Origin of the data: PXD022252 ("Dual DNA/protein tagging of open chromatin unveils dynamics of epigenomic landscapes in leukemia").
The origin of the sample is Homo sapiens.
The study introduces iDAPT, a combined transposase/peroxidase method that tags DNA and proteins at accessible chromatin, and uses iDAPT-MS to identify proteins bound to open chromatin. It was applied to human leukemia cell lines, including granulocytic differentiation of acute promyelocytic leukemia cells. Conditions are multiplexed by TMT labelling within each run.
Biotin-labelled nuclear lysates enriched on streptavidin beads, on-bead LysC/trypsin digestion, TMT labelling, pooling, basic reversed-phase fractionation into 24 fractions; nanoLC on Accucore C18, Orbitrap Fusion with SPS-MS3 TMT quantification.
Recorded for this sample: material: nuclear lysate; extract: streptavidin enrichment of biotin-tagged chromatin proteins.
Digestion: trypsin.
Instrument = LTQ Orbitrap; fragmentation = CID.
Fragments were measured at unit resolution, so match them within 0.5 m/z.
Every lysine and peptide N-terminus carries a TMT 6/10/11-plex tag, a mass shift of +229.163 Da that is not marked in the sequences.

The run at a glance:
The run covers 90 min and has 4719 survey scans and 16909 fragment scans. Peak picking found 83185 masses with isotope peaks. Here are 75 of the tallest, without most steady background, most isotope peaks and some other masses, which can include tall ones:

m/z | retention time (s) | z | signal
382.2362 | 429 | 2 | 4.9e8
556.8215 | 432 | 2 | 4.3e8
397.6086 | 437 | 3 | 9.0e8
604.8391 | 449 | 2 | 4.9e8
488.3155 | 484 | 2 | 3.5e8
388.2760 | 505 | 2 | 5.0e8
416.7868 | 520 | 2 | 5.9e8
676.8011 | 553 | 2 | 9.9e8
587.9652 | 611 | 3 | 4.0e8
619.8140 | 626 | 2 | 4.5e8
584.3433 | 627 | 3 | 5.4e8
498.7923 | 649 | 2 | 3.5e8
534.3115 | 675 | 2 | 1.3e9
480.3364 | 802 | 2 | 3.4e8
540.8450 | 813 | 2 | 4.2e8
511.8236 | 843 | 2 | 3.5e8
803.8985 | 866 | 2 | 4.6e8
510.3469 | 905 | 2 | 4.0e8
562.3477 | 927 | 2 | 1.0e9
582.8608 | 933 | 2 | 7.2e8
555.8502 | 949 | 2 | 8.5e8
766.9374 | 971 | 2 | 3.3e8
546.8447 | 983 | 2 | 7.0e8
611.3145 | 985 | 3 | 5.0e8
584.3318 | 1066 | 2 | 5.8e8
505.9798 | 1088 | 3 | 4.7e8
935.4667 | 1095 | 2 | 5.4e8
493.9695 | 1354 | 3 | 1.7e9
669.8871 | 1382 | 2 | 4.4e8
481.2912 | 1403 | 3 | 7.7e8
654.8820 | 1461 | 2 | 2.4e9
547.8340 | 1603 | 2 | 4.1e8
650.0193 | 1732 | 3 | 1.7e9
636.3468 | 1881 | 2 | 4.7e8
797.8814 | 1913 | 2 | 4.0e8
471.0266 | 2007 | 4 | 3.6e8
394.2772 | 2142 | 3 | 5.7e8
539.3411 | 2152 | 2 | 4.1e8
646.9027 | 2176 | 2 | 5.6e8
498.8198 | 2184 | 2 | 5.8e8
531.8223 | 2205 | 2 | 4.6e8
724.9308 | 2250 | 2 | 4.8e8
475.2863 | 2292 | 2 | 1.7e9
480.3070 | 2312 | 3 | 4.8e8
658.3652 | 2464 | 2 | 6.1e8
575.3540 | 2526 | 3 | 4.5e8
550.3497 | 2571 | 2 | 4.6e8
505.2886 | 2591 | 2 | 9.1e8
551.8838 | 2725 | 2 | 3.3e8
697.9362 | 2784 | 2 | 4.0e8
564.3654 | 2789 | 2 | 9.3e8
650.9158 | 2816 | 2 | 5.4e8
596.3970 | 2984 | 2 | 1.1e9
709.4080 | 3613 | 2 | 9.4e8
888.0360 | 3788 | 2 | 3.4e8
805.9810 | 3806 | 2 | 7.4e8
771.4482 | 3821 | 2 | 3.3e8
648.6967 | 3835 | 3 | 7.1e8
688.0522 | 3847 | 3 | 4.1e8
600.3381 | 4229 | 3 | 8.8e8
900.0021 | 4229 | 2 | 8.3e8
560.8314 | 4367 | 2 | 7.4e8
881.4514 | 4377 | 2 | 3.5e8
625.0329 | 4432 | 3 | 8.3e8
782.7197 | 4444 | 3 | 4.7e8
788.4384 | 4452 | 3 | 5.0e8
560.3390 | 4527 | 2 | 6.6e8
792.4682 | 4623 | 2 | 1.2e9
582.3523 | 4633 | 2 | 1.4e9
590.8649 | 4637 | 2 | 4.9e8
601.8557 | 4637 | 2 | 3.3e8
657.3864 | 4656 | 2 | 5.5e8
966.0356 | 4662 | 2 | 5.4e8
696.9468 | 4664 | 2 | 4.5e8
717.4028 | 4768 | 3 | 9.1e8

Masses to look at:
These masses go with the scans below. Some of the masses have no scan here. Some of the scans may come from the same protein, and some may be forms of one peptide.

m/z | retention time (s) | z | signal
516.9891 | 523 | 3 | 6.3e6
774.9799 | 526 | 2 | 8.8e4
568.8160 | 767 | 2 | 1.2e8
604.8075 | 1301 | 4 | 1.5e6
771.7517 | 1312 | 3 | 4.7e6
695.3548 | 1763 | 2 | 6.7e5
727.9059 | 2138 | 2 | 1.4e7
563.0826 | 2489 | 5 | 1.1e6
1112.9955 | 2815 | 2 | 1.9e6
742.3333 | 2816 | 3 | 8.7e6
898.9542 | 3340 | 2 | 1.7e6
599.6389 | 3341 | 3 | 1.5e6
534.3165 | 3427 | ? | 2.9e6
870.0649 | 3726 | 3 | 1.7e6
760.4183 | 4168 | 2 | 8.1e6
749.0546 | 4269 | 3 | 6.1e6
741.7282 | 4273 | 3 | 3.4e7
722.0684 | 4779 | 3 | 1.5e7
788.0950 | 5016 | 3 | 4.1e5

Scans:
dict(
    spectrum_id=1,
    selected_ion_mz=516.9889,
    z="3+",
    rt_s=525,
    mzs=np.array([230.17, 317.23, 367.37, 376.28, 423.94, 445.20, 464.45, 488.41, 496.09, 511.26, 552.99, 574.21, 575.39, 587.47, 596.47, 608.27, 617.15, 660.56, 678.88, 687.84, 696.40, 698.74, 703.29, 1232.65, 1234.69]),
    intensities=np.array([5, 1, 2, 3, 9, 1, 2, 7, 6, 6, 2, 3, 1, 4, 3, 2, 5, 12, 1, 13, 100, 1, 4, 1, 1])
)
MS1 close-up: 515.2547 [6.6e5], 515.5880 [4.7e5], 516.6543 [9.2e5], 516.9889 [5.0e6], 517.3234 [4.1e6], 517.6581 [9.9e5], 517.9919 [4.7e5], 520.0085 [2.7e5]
First choice: SQEEIKK, probability 95%
Source protein: Protein 4.1 (EPB41, P11171) (or a close relative)
Matched peaks: 317.23 = b1 | 376.28 = y1 | 423.94 = y3²⁺ | 445.20 = b2 | 488.41 = y4²⁺ | 511.26 = precursor-H2O³⁺ | 552.99 = y5²⁺ | 574.21 = b3 | 575.39 = b3 13C | 587.47 = b6²⁺ | 617.15 = y6²⁺ | 703.29 = b4 | 1232.65 = y6

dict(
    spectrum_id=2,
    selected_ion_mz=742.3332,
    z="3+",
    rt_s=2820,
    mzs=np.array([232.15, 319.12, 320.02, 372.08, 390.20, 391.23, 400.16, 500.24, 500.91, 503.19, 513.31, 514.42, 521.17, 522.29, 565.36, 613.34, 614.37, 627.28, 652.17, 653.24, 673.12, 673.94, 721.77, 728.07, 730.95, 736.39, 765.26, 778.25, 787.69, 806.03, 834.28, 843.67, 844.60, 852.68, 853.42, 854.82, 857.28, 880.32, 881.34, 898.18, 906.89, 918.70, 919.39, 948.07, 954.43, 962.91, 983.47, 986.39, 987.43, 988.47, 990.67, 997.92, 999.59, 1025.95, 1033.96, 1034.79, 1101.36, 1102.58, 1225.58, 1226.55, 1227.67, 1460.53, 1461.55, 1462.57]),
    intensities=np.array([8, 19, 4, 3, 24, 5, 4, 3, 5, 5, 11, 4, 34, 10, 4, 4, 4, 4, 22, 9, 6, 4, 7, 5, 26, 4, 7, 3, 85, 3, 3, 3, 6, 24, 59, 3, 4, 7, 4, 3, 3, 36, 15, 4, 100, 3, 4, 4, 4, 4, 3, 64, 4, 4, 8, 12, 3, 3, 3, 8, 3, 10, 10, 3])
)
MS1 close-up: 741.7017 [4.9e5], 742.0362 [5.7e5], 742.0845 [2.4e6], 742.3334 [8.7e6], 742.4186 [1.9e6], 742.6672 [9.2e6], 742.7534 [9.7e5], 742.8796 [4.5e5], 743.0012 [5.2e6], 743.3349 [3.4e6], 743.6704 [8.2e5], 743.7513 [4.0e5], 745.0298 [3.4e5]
First choice: GIINDDEDDEDLMMASGR, probability 99%
Source protein: WD repeat and HMG-box DNA-binding protein 1 (WDHD1, O75717)
Matched peaks: 232.15 = y2 | 319.12 = y3 | 390.20 = y4 | 391.23 = y4 13C | 400.16 = b2 | 503.19 = y5-H2O | 513.31 = b3 | 514.42 = b3 13C | 521.17 = y5 | 522.29 = y5 13C | 627.28 = b4 | 652.17 = y6 | 653.24 = y6 13C | 721.77 = b11-H2O²⁺ | 730.95 = b11²⁺ | 765.26 = y7 | 778.25 = b12-H2O²⁺ | 787.69 = b12²⁺ | 852.68 = b13²⁺ | 880.32 = y8 | 881.34 = y8 13C | 918.70 = b14²⁺ | 986.39 = b7 | 988.47 = b16-H2O²⁺ | 997.92 = b16²⁺ | 1025.95 = b17²⁺ | 1101.36 = b8 | 1460.53 = b11 | 1461.55 = b11 13C

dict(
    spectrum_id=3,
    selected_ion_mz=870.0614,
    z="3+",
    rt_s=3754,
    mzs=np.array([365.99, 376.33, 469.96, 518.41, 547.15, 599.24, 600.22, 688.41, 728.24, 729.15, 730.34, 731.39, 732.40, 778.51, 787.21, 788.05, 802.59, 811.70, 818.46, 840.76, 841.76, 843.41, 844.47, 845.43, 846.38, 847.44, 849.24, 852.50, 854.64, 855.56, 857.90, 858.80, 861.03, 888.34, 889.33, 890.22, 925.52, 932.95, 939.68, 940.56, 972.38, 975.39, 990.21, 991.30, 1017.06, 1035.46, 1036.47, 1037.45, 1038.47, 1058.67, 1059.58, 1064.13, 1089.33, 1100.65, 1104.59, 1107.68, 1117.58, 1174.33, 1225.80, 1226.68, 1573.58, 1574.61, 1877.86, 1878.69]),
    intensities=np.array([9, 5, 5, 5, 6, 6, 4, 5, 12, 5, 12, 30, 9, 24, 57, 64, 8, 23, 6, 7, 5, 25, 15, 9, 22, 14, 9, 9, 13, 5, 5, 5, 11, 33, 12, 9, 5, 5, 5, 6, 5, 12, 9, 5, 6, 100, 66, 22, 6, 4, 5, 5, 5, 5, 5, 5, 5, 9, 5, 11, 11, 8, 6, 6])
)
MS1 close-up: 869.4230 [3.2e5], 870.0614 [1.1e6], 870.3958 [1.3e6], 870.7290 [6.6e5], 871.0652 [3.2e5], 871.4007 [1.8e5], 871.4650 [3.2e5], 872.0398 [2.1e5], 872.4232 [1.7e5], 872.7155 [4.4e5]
First choice: DSLDDLFPNEEEEDPSN(deam)GLSR, probability 80%
Source protein: Kinesin light chain 4 (KLC4, Q9NSK0), if the peptide is right
Matched peaks: 547.15 = y5 | 688.41 = b10²⁺ | 731.39 = y7 | 732.40 = y7 13C | 778.51 = y14-H2O²⁺ | 787.21 = y14²⁺ | 846.38 = y8 | 847.44 = y8 13C | 861.03 = y15²⁺ | 888.34 = b6 | 889.33 = b6 13C | 975.39 = y9 | 1035.46 = b7 | 1036.47 = b7 13C | 1117.58 = b18²⁺ | 1174.33 = b19²⁺ | 1573.58 = y14 | 1574.61 = y14 13C | 1877.86 = b14 | 1878.69 = b14 13C

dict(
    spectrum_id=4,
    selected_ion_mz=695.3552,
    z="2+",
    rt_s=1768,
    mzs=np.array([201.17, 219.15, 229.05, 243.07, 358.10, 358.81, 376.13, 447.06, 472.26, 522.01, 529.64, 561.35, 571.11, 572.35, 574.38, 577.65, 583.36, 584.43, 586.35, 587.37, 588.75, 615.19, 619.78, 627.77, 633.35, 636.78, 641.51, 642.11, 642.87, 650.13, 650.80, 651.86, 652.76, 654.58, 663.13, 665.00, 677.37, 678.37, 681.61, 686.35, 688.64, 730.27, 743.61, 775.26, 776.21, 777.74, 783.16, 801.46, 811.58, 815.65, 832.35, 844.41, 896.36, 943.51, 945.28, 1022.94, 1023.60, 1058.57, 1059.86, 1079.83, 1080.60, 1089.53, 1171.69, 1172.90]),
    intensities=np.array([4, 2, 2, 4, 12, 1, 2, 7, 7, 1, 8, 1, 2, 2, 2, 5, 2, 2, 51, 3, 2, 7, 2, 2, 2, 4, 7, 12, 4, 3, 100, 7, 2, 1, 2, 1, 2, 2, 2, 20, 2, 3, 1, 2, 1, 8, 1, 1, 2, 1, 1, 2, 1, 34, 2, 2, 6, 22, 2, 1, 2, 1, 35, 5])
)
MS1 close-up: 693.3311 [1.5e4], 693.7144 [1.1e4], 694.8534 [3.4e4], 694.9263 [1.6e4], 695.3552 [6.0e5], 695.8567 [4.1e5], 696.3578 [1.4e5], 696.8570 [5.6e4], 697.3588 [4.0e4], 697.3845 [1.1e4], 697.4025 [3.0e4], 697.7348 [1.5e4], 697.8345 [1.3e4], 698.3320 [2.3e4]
First choice: AGTGVDNVDLEA, probability 99%
Source protein: D-3-phosphoglycerate dehydrogenase (PHGDH, O43175)
Matched peaks: 358.10 = b2 | 447.06 = y4 | 615.19 = b5 | 642.11 = y6-H2O | 686.35 = precursor-H2O²⁺ | 730.27 = b6 | 775.26 = y7 | 776.21 = y7 13C | 943.51 = b8 | 1058.57 = b9 | 1171.69 = b10

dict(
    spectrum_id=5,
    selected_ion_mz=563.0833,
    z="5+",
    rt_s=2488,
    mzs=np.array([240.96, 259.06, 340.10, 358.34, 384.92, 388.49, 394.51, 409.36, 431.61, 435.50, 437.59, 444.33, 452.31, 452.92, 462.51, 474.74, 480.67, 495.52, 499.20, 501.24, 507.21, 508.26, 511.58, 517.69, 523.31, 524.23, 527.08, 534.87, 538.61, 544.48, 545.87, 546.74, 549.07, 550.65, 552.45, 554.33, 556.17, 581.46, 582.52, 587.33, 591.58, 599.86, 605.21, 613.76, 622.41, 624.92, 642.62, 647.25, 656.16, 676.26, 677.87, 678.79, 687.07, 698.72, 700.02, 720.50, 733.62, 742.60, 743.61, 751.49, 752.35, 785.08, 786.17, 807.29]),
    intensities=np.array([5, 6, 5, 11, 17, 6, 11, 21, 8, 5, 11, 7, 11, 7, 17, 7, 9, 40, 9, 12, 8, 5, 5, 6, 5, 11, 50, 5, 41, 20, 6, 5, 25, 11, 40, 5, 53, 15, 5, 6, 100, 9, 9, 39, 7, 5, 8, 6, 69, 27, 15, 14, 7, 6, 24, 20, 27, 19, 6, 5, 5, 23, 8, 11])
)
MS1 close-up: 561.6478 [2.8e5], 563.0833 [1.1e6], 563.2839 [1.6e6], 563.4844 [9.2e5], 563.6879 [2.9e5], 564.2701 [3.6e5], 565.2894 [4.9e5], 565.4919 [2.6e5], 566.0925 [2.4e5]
First choice: AAELTATQVEEEEEEEDFRK, probability 99%
Source protein: WD repeat and HMG-box DNA-binding protein 1 (WDHD1, O75717)
Matched peaks: 358.34 = y1-H2O or b5²⁺ | 462.51 = y5²⁺ | 501.24 = b3 | 527.08 = y6²⁺ | 591.58 = y7²⁺ | 599.86 = y12³⁺ | 622.41 = b10²⁺ | 642.62 = y13³⁺ | 656.16 = y8²⁺ | 676.26 = y14³⁺ | 677.87 = b11-H2O²⁺ | 687.07 = b11²⁺ | 720.50 = y9²⁺ | 733.62 = y16³⁺ | 742.60 = b12-H2O²⁺ | 751.49 = b12²⁺ | 785.08 = y10²⁺

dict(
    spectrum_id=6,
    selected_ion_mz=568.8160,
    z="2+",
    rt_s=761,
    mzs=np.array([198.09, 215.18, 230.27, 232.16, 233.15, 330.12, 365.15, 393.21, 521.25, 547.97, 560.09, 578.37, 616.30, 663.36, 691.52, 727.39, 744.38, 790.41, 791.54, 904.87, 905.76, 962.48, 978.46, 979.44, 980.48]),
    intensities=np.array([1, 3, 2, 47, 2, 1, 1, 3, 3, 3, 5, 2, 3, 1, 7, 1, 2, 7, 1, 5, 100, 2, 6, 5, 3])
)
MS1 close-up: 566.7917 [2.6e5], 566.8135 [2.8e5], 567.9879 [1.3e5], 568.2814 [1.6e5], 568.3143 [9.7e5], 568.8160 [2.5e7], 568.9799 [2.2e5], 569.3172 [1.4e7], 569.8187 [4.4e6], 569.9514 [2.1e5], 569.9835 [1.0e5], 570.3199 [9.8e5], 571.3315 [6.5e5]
First choice: YQGLVDGR, probability 99%
Source protein: Hypermethylated in cancer 2 protein (HIC2, Q96JB3)
Matched peaks: 232.16 = y2 | 330.12 = y3-NH3 | 393.21 = b1 | 521.25 = b2 | 578.37 = b3 | 616.30 = y6 | 691.52 = b4 | 727.39 = y7-NH3 | 744.38 = y7 | 790.41 = b5 | 791.54 = b5 13C | 962.48 = b7

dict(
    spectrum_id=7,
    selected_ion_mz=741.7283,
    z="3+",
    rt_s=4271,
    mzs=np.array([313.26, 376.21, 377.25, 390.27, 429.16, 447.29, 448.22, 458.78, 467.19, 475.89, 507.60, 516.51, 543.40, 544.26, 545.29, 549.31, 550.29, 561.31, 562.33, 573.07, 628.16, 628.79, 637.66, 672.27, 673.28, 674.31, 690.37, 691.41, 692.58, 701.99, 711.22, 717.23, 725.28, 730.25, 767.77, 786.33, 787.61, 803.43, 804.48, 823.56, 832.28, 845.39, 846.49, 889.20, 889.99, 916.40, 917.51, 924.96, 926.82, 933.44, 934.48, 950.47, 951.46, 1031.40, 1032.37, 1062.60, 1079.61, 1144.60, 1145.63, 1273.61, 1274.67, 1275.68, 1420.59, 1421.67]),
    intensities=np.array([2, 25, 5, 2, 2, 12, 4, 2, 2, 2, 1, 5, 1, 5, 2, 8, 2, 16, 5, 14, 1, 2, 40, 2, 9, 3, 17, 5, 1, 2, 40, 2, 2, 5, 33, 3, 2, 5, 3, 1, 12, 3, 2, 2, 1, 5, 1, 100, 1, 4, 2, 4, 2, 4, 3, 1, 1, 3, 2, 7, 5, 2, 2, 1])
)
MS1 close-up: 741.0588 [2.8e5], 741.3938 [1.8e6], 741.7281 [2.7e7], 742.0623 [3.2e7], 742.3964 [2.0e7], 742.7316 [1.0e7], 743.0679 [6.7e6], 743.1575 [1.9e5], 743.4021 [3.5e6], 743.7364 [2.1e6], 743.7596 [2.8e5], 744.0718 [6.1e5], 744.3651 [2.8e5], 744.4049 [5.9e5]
First choice: SMTPAQADLEFLENAK, probability 99%
Source protein: Protein 4.1 (EPB41, P11171)
Matched peaks: 376.21 = y1 | 377.25 = y1 13C | 447.29 = y2 | 448.22 = b2 | 516.51 = b8²⁺ | 544.26 = y3-NH3 | 545.29 = y3-NH3 13C | 549.31 = b3 | 550.29 = b3 13C | 561.31 = y3 | 562.33 = y3 13C | 573.07 = b9²⁺ | 637.66 = b10²⁺ | 673.28 = y4-NH3 | 674.31 = y4-NH3 13C | 690.37 = y4 | 691.41 = y4 13C | 701.99 = b11-H2O²⁺ | 711.22 = b11²⁺ | 767.77 = b12²⁺ | 786.33 = y5-NH3 | 803.43 = y5 | 804.48 = y5 13C | 832.28 = b13²⁺ | 845.39 = b6 | 846.49 = b6 13C | 916.40 = b7 | 917.51 = b7 13C | 924.96 = b15²⁺ | 933.44 = y6-NH3 | 934.48 = y6-NH3 13C | 950.47 = y6 | 951.46 = y6 13C | 1031.40 = b8 | 1032.37 = b8 13C | 1144.60 = b9 | 1145.63 = b9 13C | 1273.61 = b10 | 1274.67 = b10 13C

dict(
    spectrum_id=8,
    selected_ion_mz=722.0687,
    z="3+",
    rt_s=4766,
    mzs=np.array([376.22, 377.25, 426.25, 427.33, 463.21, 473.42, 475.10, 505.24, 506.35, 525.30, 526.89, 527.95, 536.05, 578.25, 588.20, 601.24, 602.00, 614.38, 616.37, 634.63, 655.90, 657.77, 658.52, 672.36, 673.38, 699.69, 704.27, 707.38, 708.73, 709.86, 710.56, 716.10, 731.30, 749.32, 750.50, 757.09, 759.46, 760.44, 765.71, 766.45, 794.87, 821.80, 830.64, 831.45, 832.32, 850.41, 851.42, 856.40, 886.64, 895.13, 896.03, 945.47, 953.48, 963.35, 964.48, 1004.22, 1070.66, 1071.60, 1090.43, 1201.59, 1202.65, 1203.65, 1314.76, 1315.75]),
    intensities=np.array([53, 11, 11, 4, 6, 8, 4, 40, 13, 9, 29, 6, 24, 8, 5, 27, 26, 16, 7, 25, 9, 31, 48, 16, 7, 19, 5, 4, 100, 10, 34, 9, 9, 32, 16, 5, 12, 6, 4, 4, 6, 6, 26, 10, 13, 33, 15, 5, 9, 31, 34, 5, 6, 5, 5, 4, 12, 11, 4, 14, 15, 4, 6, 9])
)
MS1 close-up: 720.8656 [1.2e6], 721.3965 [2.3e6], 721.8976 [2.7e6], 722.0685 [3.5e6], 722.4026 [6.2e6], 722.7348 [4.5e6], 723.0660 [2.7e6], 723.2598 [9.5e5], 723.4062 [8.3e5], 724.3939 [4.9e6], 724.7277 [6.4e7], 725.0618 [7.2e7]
First choice: PVVFSPTLMLTDEEK, probability 99%
Source protein: Ubiquitin carboxyl-terminal hydrolase 8 (USP8, P40818)
Matched peaks: 376.22 = y1 | 377.25 = y1 13C | 426.25 = b2 | 427.33 = b2 13C | 505.24 = y2 | 506.35 = y2 13C | 525.30 = b3 | 526.89 = b8-H2O²⁺ | 536.05 = b8²⁺ | 601.24 = b9²⁺ | 616.37 = y3-H2O | 657.77 = b10²⁺ | 672.36 = b4 | 673.38 = b4 13C | 708.73 = b11²⁺ | 716.10 = precursor-H2O³⁺ | 731.30 = y4-H2O | 749.32 = y4 | 750.50 = y4 13C | 759.46 = b5 | 760.44 = b5 13C | 830.64 = b13²⁺ | 832.32 = y5-H2O | 850.41 = y5 | 851.42 = y5 13C | 856.40 = b6 | 895.13 = b14²⁺ | 945.47 = y6-H2O | 963.35 = y6 | 1070.66 = b8 | 1201.59 = b9 | 1314.76 = b10

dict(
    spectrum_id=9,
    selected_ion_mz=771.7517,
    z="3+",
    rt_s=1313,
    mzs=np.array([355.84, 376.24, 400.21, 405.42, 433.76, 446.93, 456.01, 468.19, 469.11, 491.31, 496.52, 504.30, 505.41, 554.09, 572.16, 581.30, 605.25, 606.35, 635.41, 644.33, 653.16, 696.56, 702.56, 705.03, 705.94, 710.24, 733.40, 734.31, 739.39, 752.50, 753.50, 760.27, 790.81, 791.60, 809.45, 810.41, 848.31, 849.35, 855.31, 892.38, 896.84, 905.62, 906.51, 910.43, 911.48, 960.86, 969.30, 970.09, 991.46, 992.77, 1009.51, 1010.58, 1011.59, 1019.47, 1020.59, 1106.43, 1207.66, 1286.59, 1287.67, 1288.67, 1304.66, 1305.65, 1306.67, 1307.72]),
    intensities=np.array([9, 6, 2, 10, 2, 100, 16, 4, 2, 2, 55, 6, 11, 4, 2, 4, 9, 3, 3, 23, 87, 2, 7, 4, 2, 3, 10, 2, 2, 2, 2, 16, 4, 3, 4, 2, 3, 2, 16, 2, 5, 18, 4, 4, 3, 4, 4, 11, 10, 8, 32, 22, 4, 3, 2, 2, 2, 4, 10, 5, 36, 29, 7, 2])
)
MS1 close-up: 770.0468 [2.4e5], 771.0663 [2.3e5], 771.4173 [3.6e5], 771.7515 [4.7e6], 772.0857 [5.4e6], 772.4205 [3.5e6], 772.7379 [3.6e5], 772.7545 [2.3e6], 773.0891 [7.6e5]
First choice: THIEVTVPTSNGDQTQK, probability 99%
Source protein: Protein 4.1 (EPB41, P11171)
Matched peaks: 355.84 = b4²⁺ | 376.24 = y1 | 405.42 = b5²⁺ | 446.93 = b6-H2O²⁺ | 456.01 = b6²⁺ | 468.19 = b2 | 504.30 = y2 | 505.41 = b7²⁺ | 581.30 = b3 | 605.25 = y3 | 606.35 = y3 13C | 644.33 = y10-NH3²⁺ or y10-H2O²⁺ | 653.16 = y10²⁺ | 702.56 = y11²⁺ | 705.03 = b11²⁺ | 710.24 = b4 | 733.40 = y4 | 734.31 = y4 13C | 790.81 = b13²⁺ | 809.45 = b5 | 810.41 = b5 13C | 848.31 = y5 | 849.35 = y5 13C | 855.31 = b14²⁺ | 905.62 = b15²⁺ | 910.43 = b6 | 911.48 = b6 13C | 1009.51 = b7 | 1010.58 = b7 13C | 1019.47 = y7 | 1020.59 = y7 13C | 1286.59 = y10-H2O | 1287.67 = y10-NH3 | 1288.67 = y10-NH3 13C | 1304.66 = y10 | 1305.65 = y10 13C

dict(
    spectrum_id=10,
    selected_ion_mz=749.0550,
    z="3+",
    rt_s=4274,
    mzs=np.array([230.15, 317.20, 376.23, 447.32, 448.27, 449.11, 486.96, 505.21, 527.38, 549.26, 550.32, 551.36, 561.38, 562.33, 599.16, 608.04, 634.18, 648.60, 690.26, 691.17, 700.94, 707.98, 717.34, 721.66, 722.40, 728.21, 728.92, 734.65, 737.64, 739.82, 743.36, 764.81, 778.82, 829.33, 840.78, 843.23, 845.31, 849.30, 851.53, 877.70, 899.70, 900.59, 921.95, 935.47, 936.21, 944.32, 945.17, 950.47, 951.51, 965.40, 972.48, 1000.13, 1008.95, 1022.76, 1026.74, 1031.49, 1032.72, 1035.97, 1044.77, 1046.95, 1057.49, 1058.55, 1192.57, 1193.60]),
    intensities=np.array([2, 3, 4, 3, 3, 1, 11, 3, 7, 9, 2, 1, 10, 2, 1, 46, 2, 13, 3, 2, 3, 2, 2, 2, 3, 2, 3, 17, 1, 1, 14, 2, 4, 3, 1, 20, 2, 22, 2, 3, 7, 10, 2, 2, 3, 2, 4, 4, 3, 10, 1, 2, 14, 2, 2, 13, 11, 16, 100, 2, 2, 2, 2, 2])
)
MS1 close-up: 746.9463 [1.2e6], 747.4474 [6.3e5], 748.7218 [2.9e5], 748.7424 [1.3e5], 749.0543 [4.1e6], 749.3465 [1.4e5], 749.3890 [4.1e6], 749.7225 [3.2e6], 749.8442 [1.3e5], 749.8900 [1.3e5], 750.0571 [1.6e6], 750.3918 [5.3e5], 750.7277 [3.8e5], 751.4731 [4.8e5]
Relative to scan 7, this peptide measures about 21.98 Da heavier. The peaks in common include that scan's b2, b3, b8, y1, y2, y3, y4 and y6. Shifted by that mass, divided by the ion's charge: scan 7's b10²⁺ to 648.60, b13²⁺ to 843.23, b15²⁺ to 935.47.
First choice: SMTPAQADLEFLENAK and a sodium ion in place of a proton (+21.982 Da), position not fixed by the fragments, probability 90%
Source protein: Protein 4.1 (EPB41, P11171)
Matched peaks: 317.20 = b1 | 376.23 = y1 | 447.32 = y2 | 448.27 = b2 | 449.11 = b2 13C | 549.26 = b3 | 550.32 = b3 13C | 561.38 = y3 | 562.33 = y3 13C | 608.04 = y8²⁺ | 648.60 = b10²⁺ | 690.26 = y4 | 700.94 = y10²⁺ | 743.36 = precursor-H2O³⁺ | 764.81 = y11²⁺ | 843.23 = b13²⁺ | 849.30 = y13²⁺ | 935.47 = b15²⁺ | 950.47 = y6 | 951.51 = y6 13C | 965.40 = y15²⁺ | 1031.49 = b8

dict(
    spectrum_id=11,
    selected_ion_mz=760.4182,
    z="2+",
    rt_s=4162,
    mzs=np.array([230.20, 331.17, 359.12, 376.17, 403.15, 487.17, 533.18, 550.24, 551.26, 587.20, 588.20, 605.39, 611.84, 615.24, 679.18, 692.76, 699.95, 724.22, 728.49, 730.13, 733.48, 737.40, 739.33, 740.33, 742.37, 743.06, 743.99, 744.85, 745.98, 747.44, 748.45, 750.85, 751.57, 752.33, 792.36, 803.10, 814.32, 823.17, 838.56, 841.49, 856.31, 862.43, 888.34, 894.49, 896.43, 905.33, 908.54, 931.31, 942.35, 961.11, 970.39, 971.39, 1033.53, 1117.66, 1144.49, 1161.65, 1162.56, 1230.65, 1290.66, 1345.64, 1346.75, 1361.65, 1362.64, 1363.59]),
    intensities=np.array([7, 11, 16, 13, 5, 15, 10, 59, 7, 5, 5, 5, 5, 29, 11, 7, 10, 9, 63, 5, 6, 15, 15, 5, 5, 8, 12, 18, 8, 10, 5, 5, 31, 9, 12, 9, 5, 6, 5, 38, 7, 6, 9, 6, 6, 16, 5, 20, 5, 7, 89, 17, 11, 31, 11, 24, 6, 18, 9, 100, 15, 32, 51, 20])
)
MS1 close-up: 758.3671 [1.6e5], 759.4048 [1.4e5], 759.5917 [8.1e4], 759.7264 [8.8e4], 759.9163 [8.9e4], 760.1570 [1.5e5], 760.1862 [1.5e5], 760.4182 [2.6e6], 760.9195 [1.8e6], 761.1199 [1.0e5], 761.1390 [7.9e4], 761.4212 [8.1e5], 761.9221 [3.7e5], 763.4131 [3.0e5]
First choice: EQQLLEFLDR, probability 99%
Source protein: Tetratricopeptide repeat protein 5 (TTC5, Q8N0Z6)
Matched peaks: 331.17 = a1 | 359.12 = b1 | 403.15 = y3 | 487.17 = b2 | 533.18 = y4-NH3 | 550.24 = y4 | 551.26 = y4 13C | 587.20 = a3 | 615.24 = b3 | 679.18 = y5 | 728.49 = b4 | 751.57 = precursor-H2O²⁺ | 792.36 = y6 | 841.49 = b5 | 888.34 = y7-NH3 | 905.33 = y7 | 970.39 = b6 | 971.39 = b6 13C | 1033.53 = y8 | 1117.66 = b7 | 1144.49 = y9-NH3 | 1161.65 = y9 | 1162.56 = y9 13C | 1230.65 = b8 | 1345.64 = b9 | 1346.75 = b9 13C

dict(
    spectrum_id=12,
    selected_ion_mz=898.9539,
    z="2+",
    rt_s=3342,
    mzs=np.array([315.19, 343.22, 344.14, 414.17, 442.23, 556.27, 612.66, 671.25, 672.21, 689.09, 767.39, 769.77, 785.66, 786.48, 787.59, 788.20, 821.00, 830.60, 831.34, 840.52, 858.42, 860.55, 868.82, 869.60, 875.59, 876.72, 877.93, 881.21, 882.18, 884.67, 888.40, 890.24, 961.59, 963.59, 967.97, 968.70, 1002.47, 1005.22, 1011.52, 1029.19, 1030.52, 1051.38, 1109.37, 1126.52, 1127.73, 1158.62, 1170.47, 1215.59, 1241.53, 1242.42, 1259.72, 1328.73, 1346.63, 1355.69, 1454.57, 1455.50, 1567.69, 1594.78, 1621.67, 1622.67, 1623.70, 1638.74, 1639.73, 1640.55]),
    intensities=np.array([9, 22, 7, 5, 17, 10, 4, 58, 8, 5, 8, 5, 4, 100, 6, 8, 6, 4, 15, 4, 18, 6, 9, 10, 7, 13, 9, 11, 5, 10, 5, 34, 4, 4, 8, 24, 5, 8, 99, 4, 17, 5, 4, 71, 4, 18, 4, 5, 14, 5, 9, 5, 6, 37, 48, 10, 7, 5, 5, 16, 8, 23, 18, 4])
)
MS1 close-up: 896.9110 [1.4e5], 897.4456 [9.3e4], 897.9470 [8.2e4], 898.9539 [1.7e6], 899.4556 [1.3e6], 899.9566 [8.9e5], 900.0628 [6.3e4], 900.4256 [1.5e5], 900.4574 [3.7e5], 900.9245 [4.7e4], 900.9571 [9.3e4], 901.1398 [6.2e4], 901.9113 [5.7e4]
First choice: LVNDDLMQTSFER, probability 99%
Source protein: Ankyrin repeat domain-containing protein 12 (ANKRD12, Q6UB98)
Matched peaks: 315.19 = a1 | 343.22 = b1 | 414.17 = a2 | 442.23 = b2 | 556.27 = b3 | 671.25 = b4 | 672.21 = b4 13C | 767.39 = y6 | 786.48 = b5 | 787.59 = b5 13C | 890.24 = precursor-H2O²⁺ | 1002.47 = a7 | 1011.52 = y8 | 1030.52 = b7 | 1109.37 = y9-NH3 | 1126.52 = y9 | 1158.62 = b8 | 1241.53 = y10 | 1242.42 = y10 13C | 1259.72 = b9 | 1328.73 = b10-H2O | 1346.63 = b10 | 1355.69 = y11 | 1454.57 = y12 | 1455.50 = y12 13C | 1594.78 = a12 | 1622.67 = b12 | 1623.70 = b12 13C

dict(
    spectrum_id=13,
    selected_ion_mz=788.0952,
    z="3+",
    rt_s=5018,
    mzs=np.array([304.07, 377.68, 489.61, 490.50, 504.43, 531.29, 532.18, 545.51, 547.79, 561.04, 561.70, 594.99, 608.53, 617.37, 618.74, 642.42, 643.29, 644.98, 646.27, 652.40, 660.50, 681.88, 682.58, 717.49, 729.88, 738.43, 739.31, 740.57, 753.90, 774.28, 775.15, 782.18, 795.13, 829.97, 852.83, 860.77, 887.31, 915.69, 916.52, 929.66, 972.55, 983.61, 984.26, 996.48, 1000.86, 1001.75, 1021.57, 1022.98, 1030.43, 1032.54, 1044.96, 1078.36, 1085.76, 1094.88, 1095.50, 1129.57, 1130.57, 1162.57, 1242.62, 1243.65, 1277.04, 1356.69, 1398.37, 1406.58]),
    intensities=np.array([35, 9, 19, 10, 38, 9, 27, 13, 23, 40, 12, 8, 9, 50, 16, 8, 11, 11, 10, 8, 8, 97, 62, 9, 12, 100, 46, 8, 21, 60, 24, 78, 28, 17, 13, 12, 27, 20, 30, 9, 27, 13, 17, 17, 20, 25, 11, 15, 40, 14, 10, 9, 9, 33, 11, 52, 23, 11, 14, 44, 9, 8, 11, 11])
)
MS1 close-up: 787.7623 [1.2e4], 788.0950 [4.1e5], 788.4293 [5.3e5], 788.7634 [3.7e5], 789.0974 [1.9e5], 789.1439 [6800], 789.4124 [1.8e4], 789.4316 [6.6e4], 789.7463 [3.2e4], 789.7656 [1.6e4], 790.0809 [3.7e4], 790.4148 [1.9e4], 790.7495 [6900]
First choice: INGMHPQLLELLNQLDER, probability 99%
Source protein: Hepatocyte growth factor-regulated tyrosine kinase substrate (HGS, O14964)
Matched peaks: 304.07 = y2 | 504.43 = b7²⁺ | 532.18 = y4 | 561.04 = b8²⁺ | 617.37 = b9²⁺ | 643.29 = y5-NH3 | 660.50 = y5 | 681.88 = b10²⁺ | 738.43 = b11²⁺ | 774.28 = y6 | 775.15 = y6 13C | 795.13 = b12²⁺ | 887.31 = y7 | 972.55 = b15²⁺ | 1030.43 = b16²⁺ | 1094.88 = b17²⁺ | 1129.57 = y9 | 1130.57 = y9 13C | 1242.62 = y10

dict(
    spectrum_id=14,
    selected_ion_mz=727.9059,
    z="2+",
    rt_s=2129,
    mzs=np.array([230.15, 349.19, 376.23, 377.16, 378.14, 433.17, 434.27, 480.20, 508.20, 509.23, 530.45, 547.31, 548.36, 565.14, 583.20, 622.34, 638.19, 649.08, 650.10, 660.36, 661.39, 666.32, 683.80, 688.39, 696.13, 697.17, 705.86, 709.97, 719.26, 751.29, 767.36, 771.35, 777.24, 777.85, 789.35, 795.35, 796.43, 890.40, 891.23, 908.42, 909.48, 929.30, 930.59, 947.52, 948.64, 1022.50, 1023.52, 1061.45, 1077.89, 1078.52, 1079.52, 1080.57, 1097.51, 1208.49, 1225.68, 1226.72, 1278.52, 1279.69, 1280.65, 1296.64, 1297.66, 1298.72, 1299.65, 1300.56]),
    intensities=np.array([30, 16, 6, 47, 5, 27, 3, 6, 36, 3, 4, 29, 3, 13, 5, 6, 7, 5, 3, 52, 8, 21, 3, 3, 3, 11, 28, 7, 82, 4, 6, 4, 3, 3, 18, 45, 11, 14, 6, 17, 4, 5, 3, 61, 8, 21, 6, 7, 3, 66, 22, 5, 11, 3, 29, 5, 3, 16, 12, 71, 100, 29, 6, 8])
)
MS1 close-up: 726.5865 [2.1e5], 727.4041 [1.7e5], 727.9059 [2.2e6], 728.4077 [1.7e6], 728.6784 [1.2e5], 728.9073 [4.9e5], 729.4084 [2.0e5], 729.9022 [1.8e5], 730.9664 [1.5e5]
First choice: FMGTELNGK, probability 99%
Source protein: D-3-phosphoglycerate dehydrogenase (PHGDH, O43175)
Matched peaks: 349.19 = a1 | 376.23 = y1 | 377.16 = b1 | 378.14 = b1 13C | 433.17 = y2 | 434.27 = y2 13C | 480.20 = a2 | 508.20 = b2 | 509.23 = b2 13C | 547.31 = y3 | 548.36 = y3 13C | 565.14 = b3 | 660.36 = y4 | 661.39 = y4 13C | 666.32 = b4 | 719.26 = precursor-H2O²⁺ | 767.36 = a5 | 771.35 = y5-H2O | 777.24 = b5-H2O | 789.35 = y5 | 795.35 = b5 | 796.43 = b5 13C | 890.40 = y6 or b6-H2O | 908.42 = b6 | 909.48 = b6 13C | 947.52 = y7 | 948.64 = y7 13C | 1022.50 = b7 | 1023.52 = b7 13C | 1078.52 = y8 | 1079.52 = b8 | 1080.57 = b8 13C

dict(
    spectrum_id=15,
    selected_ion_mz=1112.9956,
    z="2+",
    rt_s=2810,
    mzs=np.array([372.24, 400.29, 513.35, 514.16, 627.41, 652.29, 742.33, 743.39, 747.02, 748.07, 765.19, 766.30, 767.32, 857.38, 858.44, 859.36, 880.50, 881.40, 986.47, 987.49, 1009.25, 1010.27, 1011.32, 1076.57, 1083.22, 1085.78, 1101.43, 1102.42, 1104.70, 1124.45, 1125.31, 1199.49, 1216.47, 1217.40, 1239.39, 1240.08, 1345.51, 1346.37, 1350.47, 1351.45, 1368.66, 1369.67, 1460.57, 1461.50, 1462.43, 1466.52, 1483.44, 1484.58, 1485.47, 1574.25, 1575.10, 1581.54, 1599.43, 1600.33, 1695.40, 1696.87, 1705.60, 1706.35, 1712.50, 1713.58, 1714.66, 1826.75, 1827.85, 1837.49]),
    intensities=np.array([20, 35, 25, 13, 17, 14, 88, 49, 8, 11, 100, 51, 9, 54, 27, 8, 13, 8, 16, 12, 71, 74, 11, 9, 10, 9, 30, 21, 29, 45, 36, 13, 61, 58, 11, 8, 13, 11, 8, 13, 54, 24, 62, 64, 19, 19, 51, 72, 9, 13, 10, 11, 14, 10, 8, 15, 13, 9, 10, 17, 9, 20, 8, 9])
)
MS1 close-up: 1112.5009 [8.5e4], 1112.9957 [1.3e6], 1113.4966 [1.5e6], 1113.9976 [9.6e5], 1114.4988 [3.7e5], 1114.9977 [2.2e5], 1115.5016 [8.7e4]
The same neutral mass as scan 2, at another charge and at about the same time. The peaks in common include that scan's b3, b4, b7, b8, b11, y6, y7 and y8.
First choice: GIINDDEDDEDLMMASGR, probability 99%
Source protein: WD repeat and HMG-box DNA-binding protein 1 (WDHD1, O75717)
Matched peaks: 372.24 = a2 | 400.29 = b2 | 513.35 = b3 | 627.41 = b4 | 652.29 = y6 | 742.33 = b5 | 743.39 = b5 13C | 747.02 = y7-H2O | 765.19 = y7 | 766.30 = y7 13C | 857.38 = b6 | 858.44 = b6 13C | 880.50 = y8 | 881.40 = y8 13C | 986.47 = b7 | 987.49 = b7 13C | 1009.25 = y9 | 1101.43 = b8 | 1102.42 = b8 13C | 1124.45 = y10 | 1125.31 = y10 13C | 1199.49 = b9-NH3 | 1216.47 = b9 | 1217.40 = b9 13C | 1239.39 = y11 | 1345.51 = b10 | 1346.37 = b10 13C | 1350.47 = y12-H2O | 1351.45 = y12-NH3 | 1368.66 = y12 | 1369.67 = y12 13C | 1460.57 = b11 | 1461.50 = b11 13C | 1466.52 = y13-NH3 | 1483.44 = y13 | 1581.54 = y14-NH3 | 1712.50 = y15

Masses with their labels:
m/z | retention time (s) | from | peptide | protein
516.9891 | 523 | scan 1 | SQEEIKK | EPB41 (or a close relative)
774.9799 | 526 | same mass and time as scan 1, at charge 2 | SQEEIKK | EPB41 (or a close relative)
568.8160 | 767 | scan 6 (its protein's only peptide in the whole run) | YQGLVDGR | HIC2 (rests on one peptide)
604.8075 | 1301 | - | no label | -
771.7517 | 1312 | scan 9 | THIEVTVPTSNGDQTQK | EPB41
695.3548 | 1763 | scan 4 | AGTGVDNVDLEA | PHGDH
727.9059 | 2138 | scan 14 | FMGTELNGK | PHGDH
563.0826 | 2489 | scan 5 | AAELTATQVEEEEEEEDFRK | WDHD1
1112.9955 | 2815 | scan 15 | GIINDDEDDEDLMMASGR | WDHD1
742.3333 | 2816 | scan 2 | GIINDDEDDEDLMMASGR | WDHD1
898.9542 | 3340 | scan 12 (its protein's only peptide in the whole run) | LVNDDLMQTSFER | ANKRD12 (rests on one peptide)
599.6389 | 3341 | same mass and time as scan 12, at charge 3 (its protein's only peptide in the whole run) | LVNDDLMQTSFER | ANKRD12 (rests on one peptide)
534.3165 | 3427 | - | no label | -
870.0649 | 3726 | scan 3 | DSLDDLFPNEEEEDPSN(deam)GLSR (uncertain) | KLC4, if the peptide is right
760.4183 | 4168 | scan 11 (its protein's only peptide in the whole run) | EQQLLEFLDR | TTC5 (rests on one peptide)
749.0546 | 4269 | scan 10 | SMTPAQADLEFLENAK, carrying a sodium ion in place of a proton (+21.982 Da) at an undetermined site | EPB41
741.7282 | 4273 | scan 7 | SMTPAQADLEFLENAK | EPB41
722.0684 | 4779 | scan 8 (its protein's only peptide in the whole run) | PVVFSPTLMLTDEEK | USP8 (rests on one peptide)
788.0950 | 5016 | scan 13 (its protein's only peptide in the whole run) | INGMHPQLLELLNQLDER | HGS (rests on one peptide)

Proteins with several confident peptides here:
- Scans 1, 7, 9 and 10: 3 peptides of Protein 4.1 (EPB41, P11171). These scans cover residues 376-391, 619-635 and 674-680 of its 864 residues. 1 of the peptides could also come from a close relative.
- Scans 2, 5 and 15: 2 peptides of WD repeat and HMG-box DNA-binding protein 1 (WDHD1, O75717). These scans cover residues 352-369 and 820-839 of its 1129 residues.
- Scans 4 and 14: 2 peptides of D-3-phosphoglycerate dehydrogenase (PHGDH, O43175). These scans cover residues 76-87 and 138-146 of its 533 residues.